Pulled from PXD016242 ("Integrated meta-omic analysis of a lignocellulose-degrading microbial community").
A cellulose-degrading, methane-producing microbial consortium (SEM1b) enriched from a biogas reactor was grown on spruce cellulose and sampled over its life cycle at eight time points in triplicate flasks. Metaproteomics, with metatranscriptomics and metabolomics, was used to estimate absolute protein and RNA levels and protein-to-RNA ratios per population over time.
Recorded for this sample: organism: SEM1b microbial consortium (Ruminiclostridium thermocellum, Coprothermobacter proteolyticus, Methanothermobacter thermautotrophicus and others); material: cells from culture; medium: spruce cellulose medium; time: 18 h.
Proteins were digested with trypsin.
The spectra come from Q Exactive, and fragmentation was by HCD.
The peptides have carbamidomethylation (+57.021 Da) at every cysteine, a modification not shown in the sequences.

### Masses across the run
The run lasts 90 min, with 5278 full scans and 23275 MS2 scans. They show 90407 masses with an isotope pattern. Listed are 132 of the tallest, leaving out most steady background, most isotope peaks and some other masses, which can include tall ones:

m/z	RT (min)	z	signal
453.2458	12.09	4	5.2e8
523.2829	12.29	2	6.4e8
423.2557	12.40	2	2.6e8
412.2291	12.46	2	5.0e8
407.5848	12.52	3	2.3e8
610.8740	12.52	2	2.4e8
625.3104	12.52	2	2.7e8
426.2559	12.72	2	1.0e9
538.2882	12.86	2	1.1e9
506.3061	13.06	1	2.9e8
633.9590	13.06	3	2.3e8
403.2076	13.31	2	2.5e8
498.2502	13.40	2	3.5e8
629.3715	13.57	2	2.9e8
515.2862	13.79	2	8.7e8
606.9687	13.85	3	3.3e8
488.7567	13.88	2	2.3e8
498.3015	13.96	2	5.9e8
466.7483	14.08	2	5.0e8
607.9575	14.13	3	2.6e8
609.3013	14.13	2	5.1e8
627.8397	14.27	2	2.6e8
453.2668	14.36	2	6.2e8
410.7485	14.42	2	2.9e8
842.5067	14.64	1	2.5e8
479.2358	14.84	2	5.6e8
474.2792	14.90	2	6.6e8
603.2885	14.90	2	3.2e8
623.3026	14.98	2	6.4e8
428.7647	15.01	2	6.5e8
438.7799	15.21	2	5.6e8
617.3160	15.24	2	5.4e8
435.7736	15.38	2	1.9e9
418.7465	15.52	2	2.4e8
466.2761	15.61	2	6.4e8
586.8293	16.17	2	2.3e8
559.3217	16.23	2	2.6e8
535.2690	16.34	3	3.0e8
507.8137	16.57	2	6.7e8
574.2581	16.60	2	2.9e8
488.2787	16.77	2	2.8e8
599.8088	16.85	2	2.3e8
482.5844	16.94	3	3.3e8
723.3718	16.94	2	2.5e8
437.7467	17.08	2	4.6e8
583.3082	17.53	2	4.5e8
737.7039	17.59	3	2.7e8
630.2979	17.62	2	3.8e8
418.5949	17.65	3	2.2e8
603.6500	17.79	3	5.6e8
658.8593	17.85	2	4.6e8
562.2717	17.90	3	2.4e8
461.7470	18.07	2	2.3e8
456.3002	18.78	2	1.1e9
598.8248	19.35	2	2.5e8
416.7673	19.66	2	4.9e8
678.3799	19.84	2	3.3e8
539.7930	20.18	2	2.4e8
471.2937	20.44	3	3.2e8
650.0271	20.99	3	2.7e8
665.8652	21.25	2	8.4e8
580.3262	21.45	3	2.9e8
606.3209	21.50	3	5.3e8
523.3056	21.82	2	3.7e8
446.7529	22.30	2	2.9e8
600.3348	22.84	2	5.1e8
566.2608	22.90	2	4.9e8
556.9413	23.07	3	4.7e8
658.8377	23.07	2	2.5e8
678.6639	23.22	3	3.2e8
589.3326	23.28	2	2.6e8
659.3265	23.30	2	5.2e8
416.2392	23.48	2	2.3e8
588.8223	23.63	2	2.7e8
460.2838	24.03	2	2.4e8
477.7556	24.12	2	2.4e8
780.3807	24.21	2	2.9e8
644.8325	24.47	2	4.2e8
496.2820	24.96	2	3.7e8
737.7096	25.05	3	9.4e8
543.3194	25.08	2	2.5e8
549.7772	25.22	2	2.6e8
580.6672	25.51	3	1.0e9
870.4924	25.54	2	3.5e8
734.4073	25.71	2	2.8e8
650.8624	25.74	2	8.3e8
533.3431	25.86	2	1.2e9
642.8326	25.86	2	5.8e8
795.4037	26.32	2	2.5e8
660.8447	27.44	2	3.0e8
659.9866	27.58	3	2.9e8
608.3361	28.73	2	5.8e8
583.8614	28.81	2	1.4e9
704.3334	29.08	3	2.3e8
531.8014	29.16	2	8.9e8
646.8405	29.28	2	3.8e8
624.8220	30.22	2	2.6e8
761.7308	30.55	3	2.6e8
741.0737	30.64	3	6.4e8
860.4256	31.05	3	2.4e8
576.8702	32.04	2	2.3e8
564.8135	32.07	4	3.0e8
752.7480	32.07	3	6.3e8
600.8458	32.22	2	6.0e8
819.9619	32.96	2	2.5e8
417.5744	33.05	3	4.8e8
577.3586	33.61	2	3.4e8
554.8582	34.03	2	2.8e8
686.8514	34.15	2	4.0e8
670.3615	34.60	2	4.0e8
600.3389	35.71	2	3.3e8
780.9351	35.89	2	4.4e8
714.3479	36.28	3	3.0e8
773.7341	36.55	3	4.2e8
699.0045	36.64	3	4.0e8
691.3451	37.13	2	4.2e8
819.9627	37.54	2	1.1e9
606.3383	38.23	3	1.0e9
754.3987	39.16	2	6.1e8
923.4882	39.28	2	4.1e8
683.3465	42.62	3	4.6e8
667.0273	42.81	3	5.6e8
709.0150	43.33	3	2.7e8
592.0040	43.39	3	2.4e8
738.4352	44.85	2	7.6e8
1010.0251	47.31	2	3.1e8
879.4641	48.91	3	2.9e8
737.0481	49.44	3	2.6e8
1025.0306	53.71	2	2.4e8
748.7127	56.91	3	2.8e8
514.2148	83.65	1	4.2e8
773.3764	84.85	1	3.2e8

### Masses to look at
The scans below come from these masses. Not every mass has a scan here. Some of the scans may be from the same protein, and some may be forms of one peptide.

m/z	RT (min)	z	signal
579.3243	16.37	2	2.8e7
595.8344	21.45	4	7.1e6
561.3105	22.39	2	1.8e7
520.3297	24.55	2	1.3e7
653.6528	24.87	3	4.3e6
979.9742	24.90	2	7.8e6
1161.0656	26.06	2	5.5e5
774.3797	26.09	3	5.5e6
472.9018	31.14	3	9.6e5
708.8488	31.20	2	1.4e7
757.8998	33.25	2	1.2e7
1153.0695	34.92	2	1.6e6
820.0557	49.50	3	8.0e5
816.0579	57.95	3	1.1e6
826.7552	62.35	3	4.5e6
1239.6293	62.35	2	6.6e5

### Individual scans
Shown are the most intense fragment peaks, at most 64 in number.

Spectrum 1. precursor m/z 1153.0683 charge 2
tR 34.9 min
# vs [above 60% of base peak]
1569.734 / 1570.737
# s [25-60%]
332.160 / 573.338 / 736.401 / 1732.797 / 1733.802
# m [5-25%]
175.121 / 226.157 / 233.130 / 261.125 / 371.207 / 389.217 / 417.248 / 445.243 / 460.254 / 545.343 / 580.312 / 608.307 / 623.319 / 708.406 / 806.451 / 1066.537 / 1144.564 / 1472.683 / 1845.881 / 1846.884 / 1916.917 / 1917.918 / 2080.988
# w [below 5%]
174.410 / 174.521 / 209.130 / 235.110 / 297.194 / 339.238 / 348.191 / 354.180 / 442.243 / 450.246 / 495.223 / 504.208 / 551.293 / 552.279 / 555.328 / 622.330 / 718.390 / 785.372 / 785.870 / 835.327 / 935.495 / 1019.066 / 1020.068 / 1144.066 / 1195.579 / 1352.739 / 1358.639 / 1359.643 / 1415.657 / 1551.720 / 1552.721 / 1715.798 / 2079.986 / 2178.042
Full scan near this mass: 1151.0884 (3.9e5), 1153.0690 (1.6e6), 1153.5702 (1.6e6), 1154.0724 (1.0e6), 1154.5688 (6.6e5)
Candidates, best first:
  KPYAIYPGGYEMEALATGAFR (likely, 80%)
  PKYAIYPGGYEMEALATGAFR (unlikely, 20%)
Fragment assignments, assuming the first: [(1570.737, "y15 isotope"), (1569.734, "y15"), (1733.802, "y16 isotope"), (736.401, "b6"), (332.160, "int(PYA)"), (573.338, "b5"), (1732.797, "y16"), (371.207, "b3-H2O"), (460.254, "b4"), (445.243, "int(PYAI)"), (261.125, "int(PY)"), (389.217, "b3"), (1144.564, "precursor-NH3++"), (1846.884, "y17 isotope"), (226.157, "b2"), (1917.918, "y18 isotope"), (1472.683, "y14"), (708.406, "a6"), (806.451, "y8"), (1845.881, "y17"), (233.130, "int(PY-CO)"), (545.343, "a5"), (1916.917, "y18"), (608.307, "int(PYAIY)"), (1066.537, "y10"), (175.121, "y1"), (1415.657, "y13"), (235.110, "int(YA)"), (1144.066, "precursor-H2O++"), (622.330, "y6"), (1195.579, "y11"), (1552.721, "b14-H2O"), (785.870, "b14++"), (348.191, "int(YAI)"), (450.246, "y4"), (718.390, "b6-H2O"), (551.293, "y5"), (1551.720, "y15-H2O"), (2079.986, "y19"), (442.243, "b4-H2O"), (1359.643, "y12 isotope"), (209.130, "b2-NH3"), (935.495, "y9"), (504.208, "int(PGGYE)"), (1358.639, "y12"), (555.328, "b5-H2O"), (785.372, "y15++")]

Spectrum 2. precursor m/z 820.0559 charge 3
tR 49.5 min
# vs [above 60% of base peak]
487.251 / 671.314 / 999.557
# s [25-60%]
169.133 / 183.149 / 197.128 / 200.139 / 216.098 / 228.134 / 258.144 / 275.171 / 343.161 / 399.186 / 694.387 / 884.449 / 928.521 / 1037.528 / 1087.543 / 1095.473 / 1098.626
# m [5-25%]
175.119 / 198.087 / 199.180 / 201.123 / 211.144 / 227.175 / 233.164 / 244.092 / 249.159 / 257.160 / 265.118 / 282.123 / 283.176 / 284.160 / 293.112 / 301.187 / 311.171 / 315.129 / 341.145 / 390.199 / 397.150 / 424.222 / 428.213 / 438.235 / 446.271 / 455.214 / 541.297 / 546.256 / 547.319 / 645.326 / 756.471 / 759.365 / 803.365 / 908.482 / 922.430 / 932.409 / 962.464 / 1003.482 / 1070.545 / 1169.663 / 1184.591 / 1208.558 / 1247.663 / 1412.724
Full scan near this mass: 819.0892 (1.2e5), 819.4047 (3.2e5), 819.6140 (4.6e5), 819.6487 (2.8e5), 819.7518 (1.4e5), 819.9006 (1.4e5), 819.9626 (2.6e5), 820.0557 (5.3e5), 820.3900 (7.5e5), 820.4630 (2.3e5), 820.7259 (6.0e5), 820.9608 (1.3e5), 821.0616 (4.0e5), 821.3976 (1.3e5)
Candidates, best first:
  AGSLPVSDFVNYIYENW[+15.9949]PDQK (possible, 40%)
Fragment assignments: [(671.314, "y5-H2O"), (487.251, "y4"), (1095.473, "y8"), (216.098, "b3"), (275.171, "y2"), (399.186, "int(PVSD)"), (258.144, "y2-NH3"), (1087.543, "b11"), (198.087, "b3-H2O"), (932.409, "y7"), (311.171, "b4-H2O"), (645.326, "int(PVSDFV)"), (803.365, "y6"), (546.256, "int(PVSDF)"), (257.160, "y2-H2O"), (341.145, "int(PDQ)"), (284.160, "int(PVS)"), (1208.558, "y9"), (390.199, "y3")]

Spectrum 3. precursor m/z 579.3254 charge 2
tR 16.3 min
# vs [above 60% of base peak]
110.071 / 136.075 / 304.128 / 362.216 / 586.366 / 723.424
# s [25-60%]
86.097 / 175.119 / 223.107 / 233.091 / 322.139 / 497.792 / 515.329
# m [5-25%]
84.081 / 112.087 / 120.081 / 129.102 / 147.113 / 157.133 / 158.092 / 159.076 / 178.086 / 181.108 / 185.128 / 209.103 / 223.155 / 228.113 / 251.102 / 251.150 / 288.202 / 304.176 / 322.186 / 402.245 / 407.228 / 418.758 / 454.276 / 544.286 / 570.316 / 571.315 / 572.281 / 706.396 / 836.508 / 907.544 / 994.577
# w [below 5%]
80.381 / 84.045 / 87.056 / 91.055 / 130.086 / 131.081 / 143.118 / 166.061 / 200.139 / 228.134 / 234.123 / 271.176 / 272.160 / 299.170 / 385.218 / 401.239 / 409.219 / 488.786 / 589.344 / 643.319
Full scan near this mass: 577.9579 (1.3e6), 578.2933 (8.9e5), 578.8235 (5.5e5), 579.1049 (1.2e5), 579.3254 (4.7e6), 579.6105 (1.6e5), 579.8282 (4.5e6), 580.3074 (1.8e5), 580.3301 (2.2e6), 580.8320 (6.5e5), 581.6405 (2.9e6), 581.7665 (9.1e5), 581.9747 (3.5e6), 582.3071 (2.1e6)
Candidates, best first:
  YSALHALNLR (confident, 99%)
Fragment assignments: [(586.366, "y5"), (723.424, "y6"), (362.216, "y6++"), (110.071, "immonium H"), (136.075, "immonium Y"), (304.128, "b3-H2O"), (233.091, "b2-H2O"), (86.097, "immonium L/I"), (515.329, "y4"), (175.119, "y1"), (497.792, "y9++"), (322.139, "b3"), (223.107, "a2"), (251.102, "b2"), (836.508, "y7"), (418.758, "y7++"), (209.103, "int(HA)"), (454.276, "y8++"), (907.544, "y8"), (157.133, "int(AL-CO)"), (322.186, "int(ALH)"), (251.150, "int(LH)"), (402.245, "y3"), (994.577, "y9"), (544.286, "a5"), (570.316, "precursor-H2O++"), (572.281, "b5"), (288.202, "y2"), (706.396, "y6-NH3"), (181.108, "int(HA-CO)"), (112.087, "immonium R-NH3"), (158.092, "y1-NH3"), (159.076, "int(SA)"), (185.128, "int(AL)"), (223.155, "int(LH-CO)"), (228.134, "int(LN)"), (271.176, "y2-NH3"), (409.219, "int(SALH)"), (87.056, "immonium N"), (643.319, "b6"), (299.170, "int(ALN)"), (385.218, "y3-NH3"), (200.139, "int(LN-CO)"), (488.786, "y9-H2O++"), (131.081, "int(SA-CO)"), (272.160, "int(SAL)")]

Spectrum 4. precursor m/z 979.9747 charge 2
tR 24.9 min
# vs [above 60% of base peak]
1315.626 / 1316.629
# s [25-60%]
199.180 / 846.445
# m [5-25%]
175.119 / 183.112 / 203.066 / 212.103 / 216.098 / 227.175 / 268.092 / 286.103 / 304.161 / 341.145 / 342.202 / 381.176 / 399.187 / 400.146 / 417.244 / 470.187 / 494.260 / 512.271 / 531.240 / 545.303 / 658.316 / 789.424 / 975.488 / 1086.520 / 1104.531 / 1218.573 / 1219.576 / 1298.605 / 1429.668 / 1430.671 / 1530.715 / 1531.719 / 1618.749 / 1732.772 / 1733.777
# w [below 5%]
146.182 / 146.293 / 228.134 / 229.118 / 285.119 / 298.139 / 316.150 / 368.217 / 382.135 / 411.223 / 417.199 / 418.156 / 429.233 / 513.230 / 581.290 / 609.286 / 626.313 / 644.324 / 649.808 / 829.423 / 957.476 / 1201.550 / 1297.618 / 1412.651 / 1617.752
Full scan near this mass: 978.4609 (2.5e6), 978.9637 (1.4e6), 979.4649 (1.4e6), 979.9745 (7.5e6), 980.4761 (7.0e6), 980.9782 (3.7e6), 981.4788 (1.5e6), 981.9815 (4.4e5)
Candidates, best first:
  LIDSTNPNEEGPFQLER (confident, 99%)
Fragment assignments: [(1316.629, "y11 isotope"), (1315.626, "y11"), (846.445, "y7"), (199.180, "a2"), (1430.671, "y12 isotope"), (975.488, "y8"), (342.202, "b3"), (1429.668, "y12"), (227.175, "b2"), (175.119, "y1"), (417.244, "y3"), (789.424, "y6"), (1733.777, "y15 isotope"), (658.316, "y11++"), (1104.531, "y9"), (1219.576, "y10 isotope"), (304.161, "y2"), (1298.605, "y11-NH3"), (1218.573, "y10"), (212.103, "int(NP)"), (1531.719, "y13 isotope"), (1732.772, "y15"), (545.303, "y4"), (203.066, "int(DS)"), (341.145, "int(PNE)"), (1530.715, "y13"), (1618.749, "y14 isotope"), (512.271, "b5-H2O"), (470.187, "int(PNEE)"), (1086.520, "y9-H2O"), (216.098, "int(TN)"), (418.156, "int(DSTN)"), (644.324, "b6"), (229.118, "int(ID)"), (626.313, "b6-H2O"), (1412.651, "y12-NH3"), (649.808, "y11-NH3++"), (1297.618, "y11-H2O"), (1617.752, "y14"), (1201.550, "y10-NH3"), (411.223, "b4-H2O"), (429.233, "b4"), (298.139, "int(IDS-H2O)"), (316.150, "int(IDS)"), (957.476, "y8-H2O"), (417.199, "int(IDST)"), (829.423, "y7-NH3")]

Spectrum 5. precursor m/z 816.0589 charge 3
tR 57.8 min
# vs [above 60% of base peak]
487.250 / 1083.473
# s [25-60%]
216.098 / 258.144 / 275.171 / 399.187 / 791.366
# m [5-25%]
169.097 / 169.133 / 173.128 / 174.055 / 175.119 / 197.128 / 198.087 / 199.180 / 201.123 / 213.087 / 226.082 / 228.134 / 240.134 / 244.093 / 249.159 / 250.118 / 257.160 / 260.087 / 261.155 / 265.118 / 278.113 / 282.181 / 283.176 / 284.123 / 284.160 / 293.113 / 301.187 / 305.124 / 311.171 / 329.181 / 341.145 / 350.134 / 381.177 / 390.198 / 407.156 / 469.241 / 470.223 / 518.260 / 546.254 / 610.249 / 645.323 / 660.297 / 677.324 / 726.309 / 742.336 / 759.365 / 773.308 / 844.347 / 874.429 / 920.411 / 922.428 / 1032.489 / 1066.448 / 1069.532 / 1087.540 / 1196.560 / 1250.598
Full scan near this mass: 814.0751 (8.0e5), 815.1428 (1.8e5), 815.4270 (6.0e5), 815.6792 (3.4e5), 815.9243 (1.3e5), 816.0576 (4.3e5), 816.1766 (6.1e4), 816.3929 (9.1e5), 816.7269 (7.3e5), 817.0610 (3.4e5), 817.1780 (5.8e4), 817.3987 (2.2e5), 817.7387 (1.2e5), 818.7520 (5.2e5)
Candidates, best first:
  AGSLPVSDFVNYIYENW[+3.9949]PDQK (probable, 90%)
Fragment assignments: [(487.250, "y4"), (1083.473, "y8"), (258.144, "y2-NH3"), (275.171, "y2"), (216.098, "b3"), (399.187, "int(PVSD)"), (791.366, "y6"), (920.411, "y7"), (1087.540, "b11"), (198.087, "b3-H2O"), (201.123, "int(SL)"), (311.171, "b4-H2O"), (301.187, "a4"), (1196.560, "y9"), (169.133, "int(PV-CO)"), (546.254, "int(PVSDF)"), (660.297, "y5-NH3"), (341.145, "int(PDQ)"), (293.113, "int(YE)"), (677.324, "y5"), (197.128, "int(PV)"), (257.160, "y2-H2O"), (305.124, "int(NW[+3.9949])"), (250.118, "int(NY-CO)"), (284.160, "int(PVS)"), (645.323, "int(PVSDFV)"), (265.118, "int(YE-CO)"), (226.082, "int(EN-H2O)"), (213.087, "int(PD)"), (1250.598, "b12"), (329.181, "b4"), (470.223, "y4-NH3"), (469.241, "y4-H2O"), (278.113, "int(NY)"), (390.198, "y3"), (1066.448, "y8-NH3"), (244.093, "int(EN)"), (350.134, "int(SDF)"), (173.128, "int(SL-CO)"), (1069.532, "b11-H2O"), (874.429, "b9"), (407.156, "int(YEN)")]

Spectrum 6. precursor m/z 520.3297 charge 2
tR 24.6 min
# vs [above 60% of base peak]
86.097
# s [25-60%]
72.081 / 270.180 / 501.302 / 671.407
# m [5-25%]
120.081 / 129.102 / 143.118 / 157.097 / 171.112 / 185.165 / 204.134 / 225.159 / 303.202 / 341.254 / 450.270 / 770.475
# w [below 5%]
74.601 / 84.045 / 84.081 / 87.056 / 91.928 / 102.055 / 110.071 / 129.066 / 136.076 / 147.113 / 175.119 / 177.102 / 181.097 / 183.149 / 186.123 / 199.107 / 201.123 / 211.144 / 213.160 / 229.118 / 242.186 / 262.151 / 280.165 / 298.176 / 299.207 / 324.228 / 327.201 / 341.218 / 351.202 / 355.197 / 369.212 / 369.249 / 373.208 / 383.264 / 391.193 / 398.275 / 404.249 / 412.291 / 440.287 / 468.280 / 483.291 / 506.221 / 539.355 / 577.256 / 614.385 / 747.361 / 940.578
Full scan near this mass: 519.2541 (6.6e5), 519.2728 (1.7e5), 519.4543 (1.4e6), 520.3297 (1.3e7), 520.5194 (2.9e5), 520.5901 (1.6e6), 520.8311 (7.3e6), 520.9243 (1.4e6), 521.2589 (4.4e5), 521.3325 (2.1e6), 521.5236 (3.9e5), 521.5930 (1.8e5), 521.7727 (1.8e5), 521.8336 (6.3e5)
Candidates, best first:
  VGLVGLPTVGK (confident, 99%)
Fragment assignments: [(86.097, "immonium L/I"), (72.081, "immonium V"), (270.180, "b3"), (501.302, "y5"), (671.407, "y7"), (185.165, "int(LV-CO)"), (770.475, "y8"), (157.097, "b2"), (204.134, "y2"), (303.202, "y3"), (143.118, "int(GL-CO)"), (171.112, "int(GL)"), (129.102, "a2"), (341.254, "a4"), (181.097, "int(PT-H2O)"), (280.165, "int(PTV-H2O)"), (614.385, "y6"), (213.160, "int(LV)"), (483.291, "y5-H2O"), (940.578, "y10"), (327.201, "y7-H2O++"), (199.107, "int(PT)"), (84.081, "immonium K-NH3"), (147.113, "y1"), (355.197, "int(PTVG)"), (242.186, "a3"), (539.355, "b6"), (298.176, "int(PTV)"), (369.249, "b4"), (369.212, "int(GLPT)"), (201.123, "int(TV)"), (211.144, "int(LP)"), (404.249, "y4"), (183.149, "int(LP-CO)"), (186.123, "y2-H2O"), (383.264, "int(LVGL)")]

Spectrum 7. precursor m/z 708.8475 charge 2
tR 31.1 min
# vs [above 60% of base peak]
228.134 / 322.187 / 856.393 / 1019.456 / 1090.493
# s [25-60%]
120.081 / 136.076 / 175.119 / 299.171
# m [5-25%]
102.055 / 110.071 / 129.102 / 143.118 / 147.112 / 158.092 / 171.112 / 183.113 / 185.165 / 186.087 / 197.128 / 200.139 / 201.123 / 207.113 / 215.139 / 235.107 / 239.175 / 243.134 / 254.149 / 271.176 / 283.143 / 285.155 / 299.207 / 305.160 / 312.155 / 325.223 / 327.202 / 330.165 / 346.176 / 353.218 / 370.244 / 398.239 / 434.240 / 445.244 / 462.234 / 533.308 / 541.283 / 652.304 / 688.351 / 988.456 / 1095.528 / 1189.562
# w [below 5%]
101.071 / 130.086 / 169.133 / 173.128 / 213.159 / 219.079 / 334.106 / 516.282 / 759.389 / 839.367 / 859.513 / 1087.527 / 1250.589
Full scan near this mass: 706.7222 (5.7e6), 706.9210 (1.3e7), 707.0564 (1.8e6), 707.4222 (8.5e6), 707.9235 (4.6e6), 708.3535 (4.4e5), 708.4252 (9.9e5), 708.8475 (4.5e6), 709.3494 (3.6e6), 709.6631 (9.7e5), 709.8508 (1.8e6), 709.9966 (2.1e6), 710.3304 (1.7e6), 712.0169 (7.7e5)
Candidates, best first:
  GGLVAYFGTNDFR (confident, 99%)
Fragment assignments: [(228.134, "b3"), (322.187, "y2"), (1090.493, "y9"), (856.393, "y7"), (1019.456, "y8"), (136.076, "immonium Y"), (120.081, "immonium F"), (175.119, "y1"), (299.207, "a4"), (327.202, "b4"), (370.244, "a5"), (200.139, "a3"), (185.165, "int(LV-CO)"), (398.239, "b5"), (171.112, "int(GL)"), (143.118, "int(GL-CO)"), (1189.562, "y10"), (235.107, "int(AY)"), (207.113, "int(AY-CO)"), (652.304, "y5"), (305.160, "y2-NH3"), (158.092, "y1-NH3"), (839.367, "y7-NH3"), (213.159, "int(LV)")]

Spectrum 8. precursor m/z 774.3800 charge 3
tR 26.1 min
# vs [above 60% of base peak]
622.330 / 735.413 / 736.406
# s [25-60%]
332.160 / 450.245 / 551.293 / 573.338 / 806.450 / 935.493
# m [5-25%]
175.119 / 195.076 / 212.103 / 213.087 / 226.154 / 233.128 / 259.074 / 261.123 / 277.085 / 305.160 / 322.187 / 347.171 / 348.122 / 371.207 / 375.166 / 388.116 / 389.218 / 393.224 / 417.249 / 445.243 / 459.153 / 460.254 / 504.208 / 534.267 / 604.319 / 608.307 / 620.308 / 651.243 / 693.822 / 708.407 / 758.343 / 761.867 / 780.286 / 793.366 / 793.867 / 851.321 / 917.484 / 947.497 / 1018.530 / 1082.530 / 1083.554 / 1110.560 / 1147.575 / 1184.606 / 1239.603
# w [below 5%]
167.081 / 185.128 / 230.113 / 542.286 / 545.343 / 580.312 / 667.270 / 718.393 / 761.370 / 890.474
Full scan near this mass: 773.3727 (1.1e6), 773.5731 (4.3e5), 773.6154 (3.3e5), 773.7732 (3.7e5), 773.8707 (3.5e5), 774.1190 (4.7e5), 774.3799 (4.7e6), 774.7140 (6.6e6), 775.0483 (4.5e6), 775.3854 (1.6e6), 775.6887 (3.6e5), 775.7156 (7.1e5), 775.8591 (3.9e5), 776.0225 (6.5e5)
Candidates, best first:
  KPYAIYPGGYEM[+15.9949]EALATGAFR (confident, 99%)
Fragment assignments: [(622.330, "y6"), (735.413, "y7"), (736.406, "b6"), (551.293, "y5"), (806.450, "y8"), (450.245, "y4"), (935.493, "y9"), (573.338, "b5"), (332.160, "int(PYA)"), (947.497, "b9"), (277.085, "int(EM[+15.9949])"), (1239.603, "b11"), (1110.560, "b10"), (175.119, "y1"), (259.074, "int(EM[+15.9949]-H2O)"), (261.123, "int(PY)"), (504.208, "int(PGGYE)"), (445.243, "int(PYAI)"), (233.128, "int(PY-CO)"), (1018.530, "y10-CH4SO"), (212.103, "int(PGG)"), (226.154, "b2"), (389.218, "b3"), (305.160, "y2-NH3"), (348.122, "int(M[+15.9949]EA)"), (651.243, "int(PGGYEM[+15.9949])"), (1082.530, "y10"), (460.254, "b4"), (793.867, "b14++"), (322.187, "y2"), (375.166, "int(YPGG)"), (761.867, "y15-CH4SO++ isotope"), (693.822, "b12++"), (608.307, "int(PYAIY)"), (793.366, "y15++"), (371.207, "b3-H2O"), (604.319, "y6-H2O"), (620.308, "b11++"), (708.407, "a6"), (1147.575, "y11-CH4SO"), (758.343, "b13++"), (917.484, "y9-H2O"), (393.224, "y3"), (534.267, "y5-NH3"), (761.370, "y15-CH4SO++"), (890.474, "b8"), (230.113, "int(ATG)"), (718.393, "b6-H2O"), (185.128, "int(AI)"), (545.343, "a5")]

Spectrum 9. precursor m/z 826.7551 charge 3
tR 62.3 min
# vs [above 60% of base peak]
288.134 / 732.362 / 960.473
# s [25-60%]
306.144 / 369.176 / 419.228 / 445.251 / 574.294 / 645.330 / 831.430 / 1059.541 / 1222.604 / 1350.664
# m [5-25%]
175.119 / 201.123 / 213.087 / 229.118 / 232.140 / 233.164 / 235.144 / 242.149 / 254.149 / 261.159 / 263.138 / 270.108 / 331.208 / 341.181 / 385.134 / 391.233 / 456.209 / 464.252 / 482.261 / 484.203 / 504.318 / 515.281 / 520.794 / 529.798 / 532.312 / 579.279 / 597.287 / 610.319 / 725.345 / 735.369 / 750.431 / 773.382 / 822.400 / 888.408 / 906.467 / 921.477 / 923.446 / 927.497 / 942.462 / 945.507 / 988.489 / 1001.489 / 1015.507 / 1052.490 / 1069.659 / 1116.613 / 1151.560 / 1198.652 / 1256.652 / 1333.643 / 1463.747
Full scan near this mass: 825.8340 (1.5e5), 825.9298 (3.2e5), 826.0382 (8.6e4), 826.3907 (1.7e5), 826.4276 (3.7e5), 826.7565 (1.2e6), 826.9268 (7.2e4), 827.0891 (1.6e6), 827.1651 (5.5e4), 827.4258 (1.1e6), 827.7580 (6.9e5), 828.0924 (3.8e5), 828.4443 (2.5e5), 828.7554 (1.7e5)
Candidates, best first:
  GTFIIDPDGVIQYVEVSAENVGR (confident, 99%)
Fragment assignments: [(732.362, "y7"), (960.473, "y9"), (288.134, "b3-H2O"), (831.430, "y8"), (419.228, "b4"), (645.330, "y6"), (306.144, "b3"), (1059.541, "y10"), (1222.604, "y11"), (574.294, "y5"), (369.176, "int(PDGV)"), (445.251, "y4"), (1350.664, "y12"), (391.233, "a4"), (242.149, "int(IQ)"), (233.164, "int(FI-CO)"), (1463.747, "y13"), (229.118, "int(ID)"), (175.119, "y1"), (232.140, "y2"), (201.123, "int(ID-CO)"), (270.108, "int(PDG)"), (532.312, "b5"), (261.159, "int(FI)"), (1015.507, "b10"), (610.319, "int(PDGVIQ)"), (482.261, "int(PDGVI)"), (235.144, "int(YV-CO)"), (213.087, "int(DP)"), (385.134, "int(DPDG)"), (331.208, "y3"), (1333.643, "y12-NH3"), (263.138, "int(YV)"), (1256.652, "b12"), (942.462, "y9-H2O"), (504.318, "a5")]

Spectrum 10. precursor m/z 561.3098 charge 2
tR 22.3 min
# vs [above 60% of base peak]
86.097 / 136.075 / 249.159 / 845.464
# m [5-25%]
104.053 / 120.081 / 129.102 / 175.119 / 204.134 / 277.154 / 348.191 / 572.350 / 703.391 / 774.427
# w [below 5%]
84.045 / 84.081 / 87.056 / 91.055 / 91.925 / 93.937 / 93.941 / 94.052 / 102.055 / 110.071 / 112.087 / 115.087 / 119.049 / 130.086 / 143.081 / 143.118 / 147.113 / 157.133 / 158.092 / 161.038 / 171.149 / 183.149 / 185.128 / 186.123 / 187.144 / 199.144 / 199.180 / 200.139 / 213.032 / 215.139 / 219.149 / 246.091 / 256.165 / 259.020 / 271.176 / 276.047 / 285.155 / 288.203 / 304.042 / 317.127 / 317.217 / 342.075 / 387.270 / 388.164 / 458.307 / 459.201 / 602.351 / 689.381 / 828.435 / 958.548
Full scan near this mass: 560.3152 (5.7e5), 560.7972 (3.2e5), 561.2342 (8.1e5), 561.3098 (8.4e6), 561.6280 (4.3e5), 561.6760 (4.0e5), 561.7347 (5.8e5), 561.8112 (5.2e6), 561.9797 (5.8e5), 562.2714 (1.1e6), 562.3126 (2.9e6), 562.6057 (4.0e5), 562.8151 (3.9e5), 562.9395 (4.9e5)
Candidates, best first:
  YIAAMNAVLR (confident, 99%)
Fragment assignments: [(136.075, "immonium Y"), (249.159, "a2"), (845.464, "y8"), (86.097, "immonium L/I"), (277.154, "b2"), (774.427, "y7"), (703.391, "y6"), (175.119, "y1"), (572.350, "y5"), (348.191, "b3"), (104.053, "immonium M"), (157.133, "int(IA-CO)"), (958.548, "y9"), (288.203, "y2"), (458.307, "y4"), (387.270, "y3"), (185.128, "int(IA)"), (317.127, "int(AMN)"), (271.176, "y2-NH3"), (158.092, "y1-NH3"), (115.087, "int(AA-CO)"), (256.165, "int(IAA)"), (143.081, "int(AA)"), (87.056, "immonium N"), (828.435, "y8-NH3"), (285.155, "int(NAV)"), (388.164, "int(AAMN)"), (112.087, "immonium R-NH3"), (246.091, "int(MN)")]

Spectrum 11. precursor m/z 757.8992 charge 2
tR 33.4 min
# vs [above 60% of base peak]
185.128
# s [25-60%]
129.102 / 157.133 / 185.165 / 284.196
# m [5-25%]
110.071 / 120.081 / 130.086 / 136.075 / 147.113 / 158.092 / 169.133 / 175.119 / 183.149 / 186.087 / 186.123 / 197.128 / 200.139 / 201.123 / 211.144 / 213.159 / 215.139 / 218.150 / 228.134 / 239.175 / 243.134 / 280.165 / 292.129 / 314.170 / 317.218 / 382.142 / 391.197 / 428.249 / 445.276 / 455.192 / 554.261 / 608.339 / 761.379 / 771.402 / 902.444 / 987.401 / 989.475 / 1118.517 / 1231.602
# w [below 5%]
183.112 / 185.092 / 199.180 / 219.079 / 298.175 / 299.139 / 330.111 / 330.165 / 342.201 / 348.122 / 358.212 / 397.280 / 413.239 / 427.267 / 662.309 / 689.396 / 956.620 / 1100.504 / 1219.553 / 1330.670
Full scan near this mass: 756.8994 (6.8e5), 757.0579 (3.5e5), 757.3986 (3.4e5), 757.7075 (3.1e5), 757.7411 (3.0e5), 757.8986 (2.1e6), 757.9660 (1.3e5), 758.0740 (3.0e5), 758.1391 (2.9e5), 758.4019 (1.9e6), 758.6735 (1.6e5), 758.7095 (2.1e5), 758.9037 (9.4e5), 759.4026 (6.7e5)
Candidates, best first:
  ALVLESMYYQVAK (confident, 99%)
Fragment assignments: [(185.128, "b2"), (157.133, "a2"), (284.196, "b3"), (129.102, "y1-H2O"), (185.165, "int(LV-CO)"), (1118.517, "y9"), (136.075, "immonium Y"), (989.475, "y8"), (213.159, "int(LV)"), (1231.602, "y10"), (147.113, "y1"), (771.402, "y6"), (317.218, "y3"), (608.339, "y5"), (243.134, "int(LE)"), (218.150, "y2"), (445.276, "y4"), (130.086, "y1-NH3"), (215.139, "int(LE-CO)"), (292.129, "int(YQ)"), (554.261, "int(YYQV)"), (455.192, "int(YYQ)"), (902.444, "y7"), (382.142, "int(SMY)"), (200.139, "y2-H2O"), (201.123, "y2-NH3"), (428.249, "y4-NH3"), (391.197, "int(YQV)"), (228.134, "int(QV)"), (342.201, "int(VLE)"), (427.267, "y4-H2O"), (1330.670, "y11"), (1100.504, "y9-H2O"), (219.079, "int(SM)"), (330.111, "int(ESM-H2O)"), (348.122, "int(ESM)"), (330.165, "int(LES)"), (397.280, "b4")]

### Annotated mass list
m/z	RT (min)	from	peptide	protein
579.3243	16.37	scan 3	YSALHALNLR	buk
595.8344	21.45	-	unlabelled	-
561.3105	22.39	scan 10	YIAAMNAVLR	buk
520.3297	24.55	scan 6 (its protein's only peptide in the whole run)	VGLVGLPTVGK	engD (rests on one peptide)
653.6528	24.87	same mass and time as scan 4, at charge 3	LIDSTNPNEEGPFQLER	buk
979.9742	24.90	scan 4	LIDSTNPNEEGPFQLER	buk
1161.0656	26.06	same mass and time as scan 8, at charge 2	KPYAIYPGGYEM[+15.9949]EALATGAFR	buk
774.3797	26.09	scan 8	KPYAIYPGGYEM[+15.9949]EALATGAFR	buk
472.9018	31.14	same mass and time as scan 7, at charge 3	GGLVAYFGTNDFR	buk
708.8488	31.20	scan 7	GGLVAYFGTNDFR	buk
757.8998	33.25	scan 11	ALVLESMYYQVAK	buk
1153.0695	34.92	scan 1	KPYAIYPGGYEMEALATGAFR (uncertain)	buk, if the peptide is right
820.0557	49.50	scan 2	AGSLPVSDFVNYIYENW[+15.9949]PDQK (only a guess)	buk, if the peptide is right
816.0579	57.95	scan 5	AGSLPVSDFVNYIYENW[+3.9949]PDQK	buk
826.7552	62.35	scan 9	GTFIIDPDGVIQYVEVSAENVGR	Alkyl hydroperoxide reductase C (A3DGV4)
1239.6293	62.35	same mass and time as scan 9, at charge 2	GTFIIDPDGVIQYVEVSAENVGR	Alkyl hydroperoxide reductase C (A3DGV4)

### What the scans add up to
- Scans 3, 4, 5, 7, 8, 10 and 11: 7 peptides of Probable butyrate kinase (buk, B5Y8N0, Coprothermobacter proteolyticus). These scans cover residues 159-168, 206-243, 253-265, 278-300 and 331-351 of its 366 residues. Scans 1 and 2 may belong here too.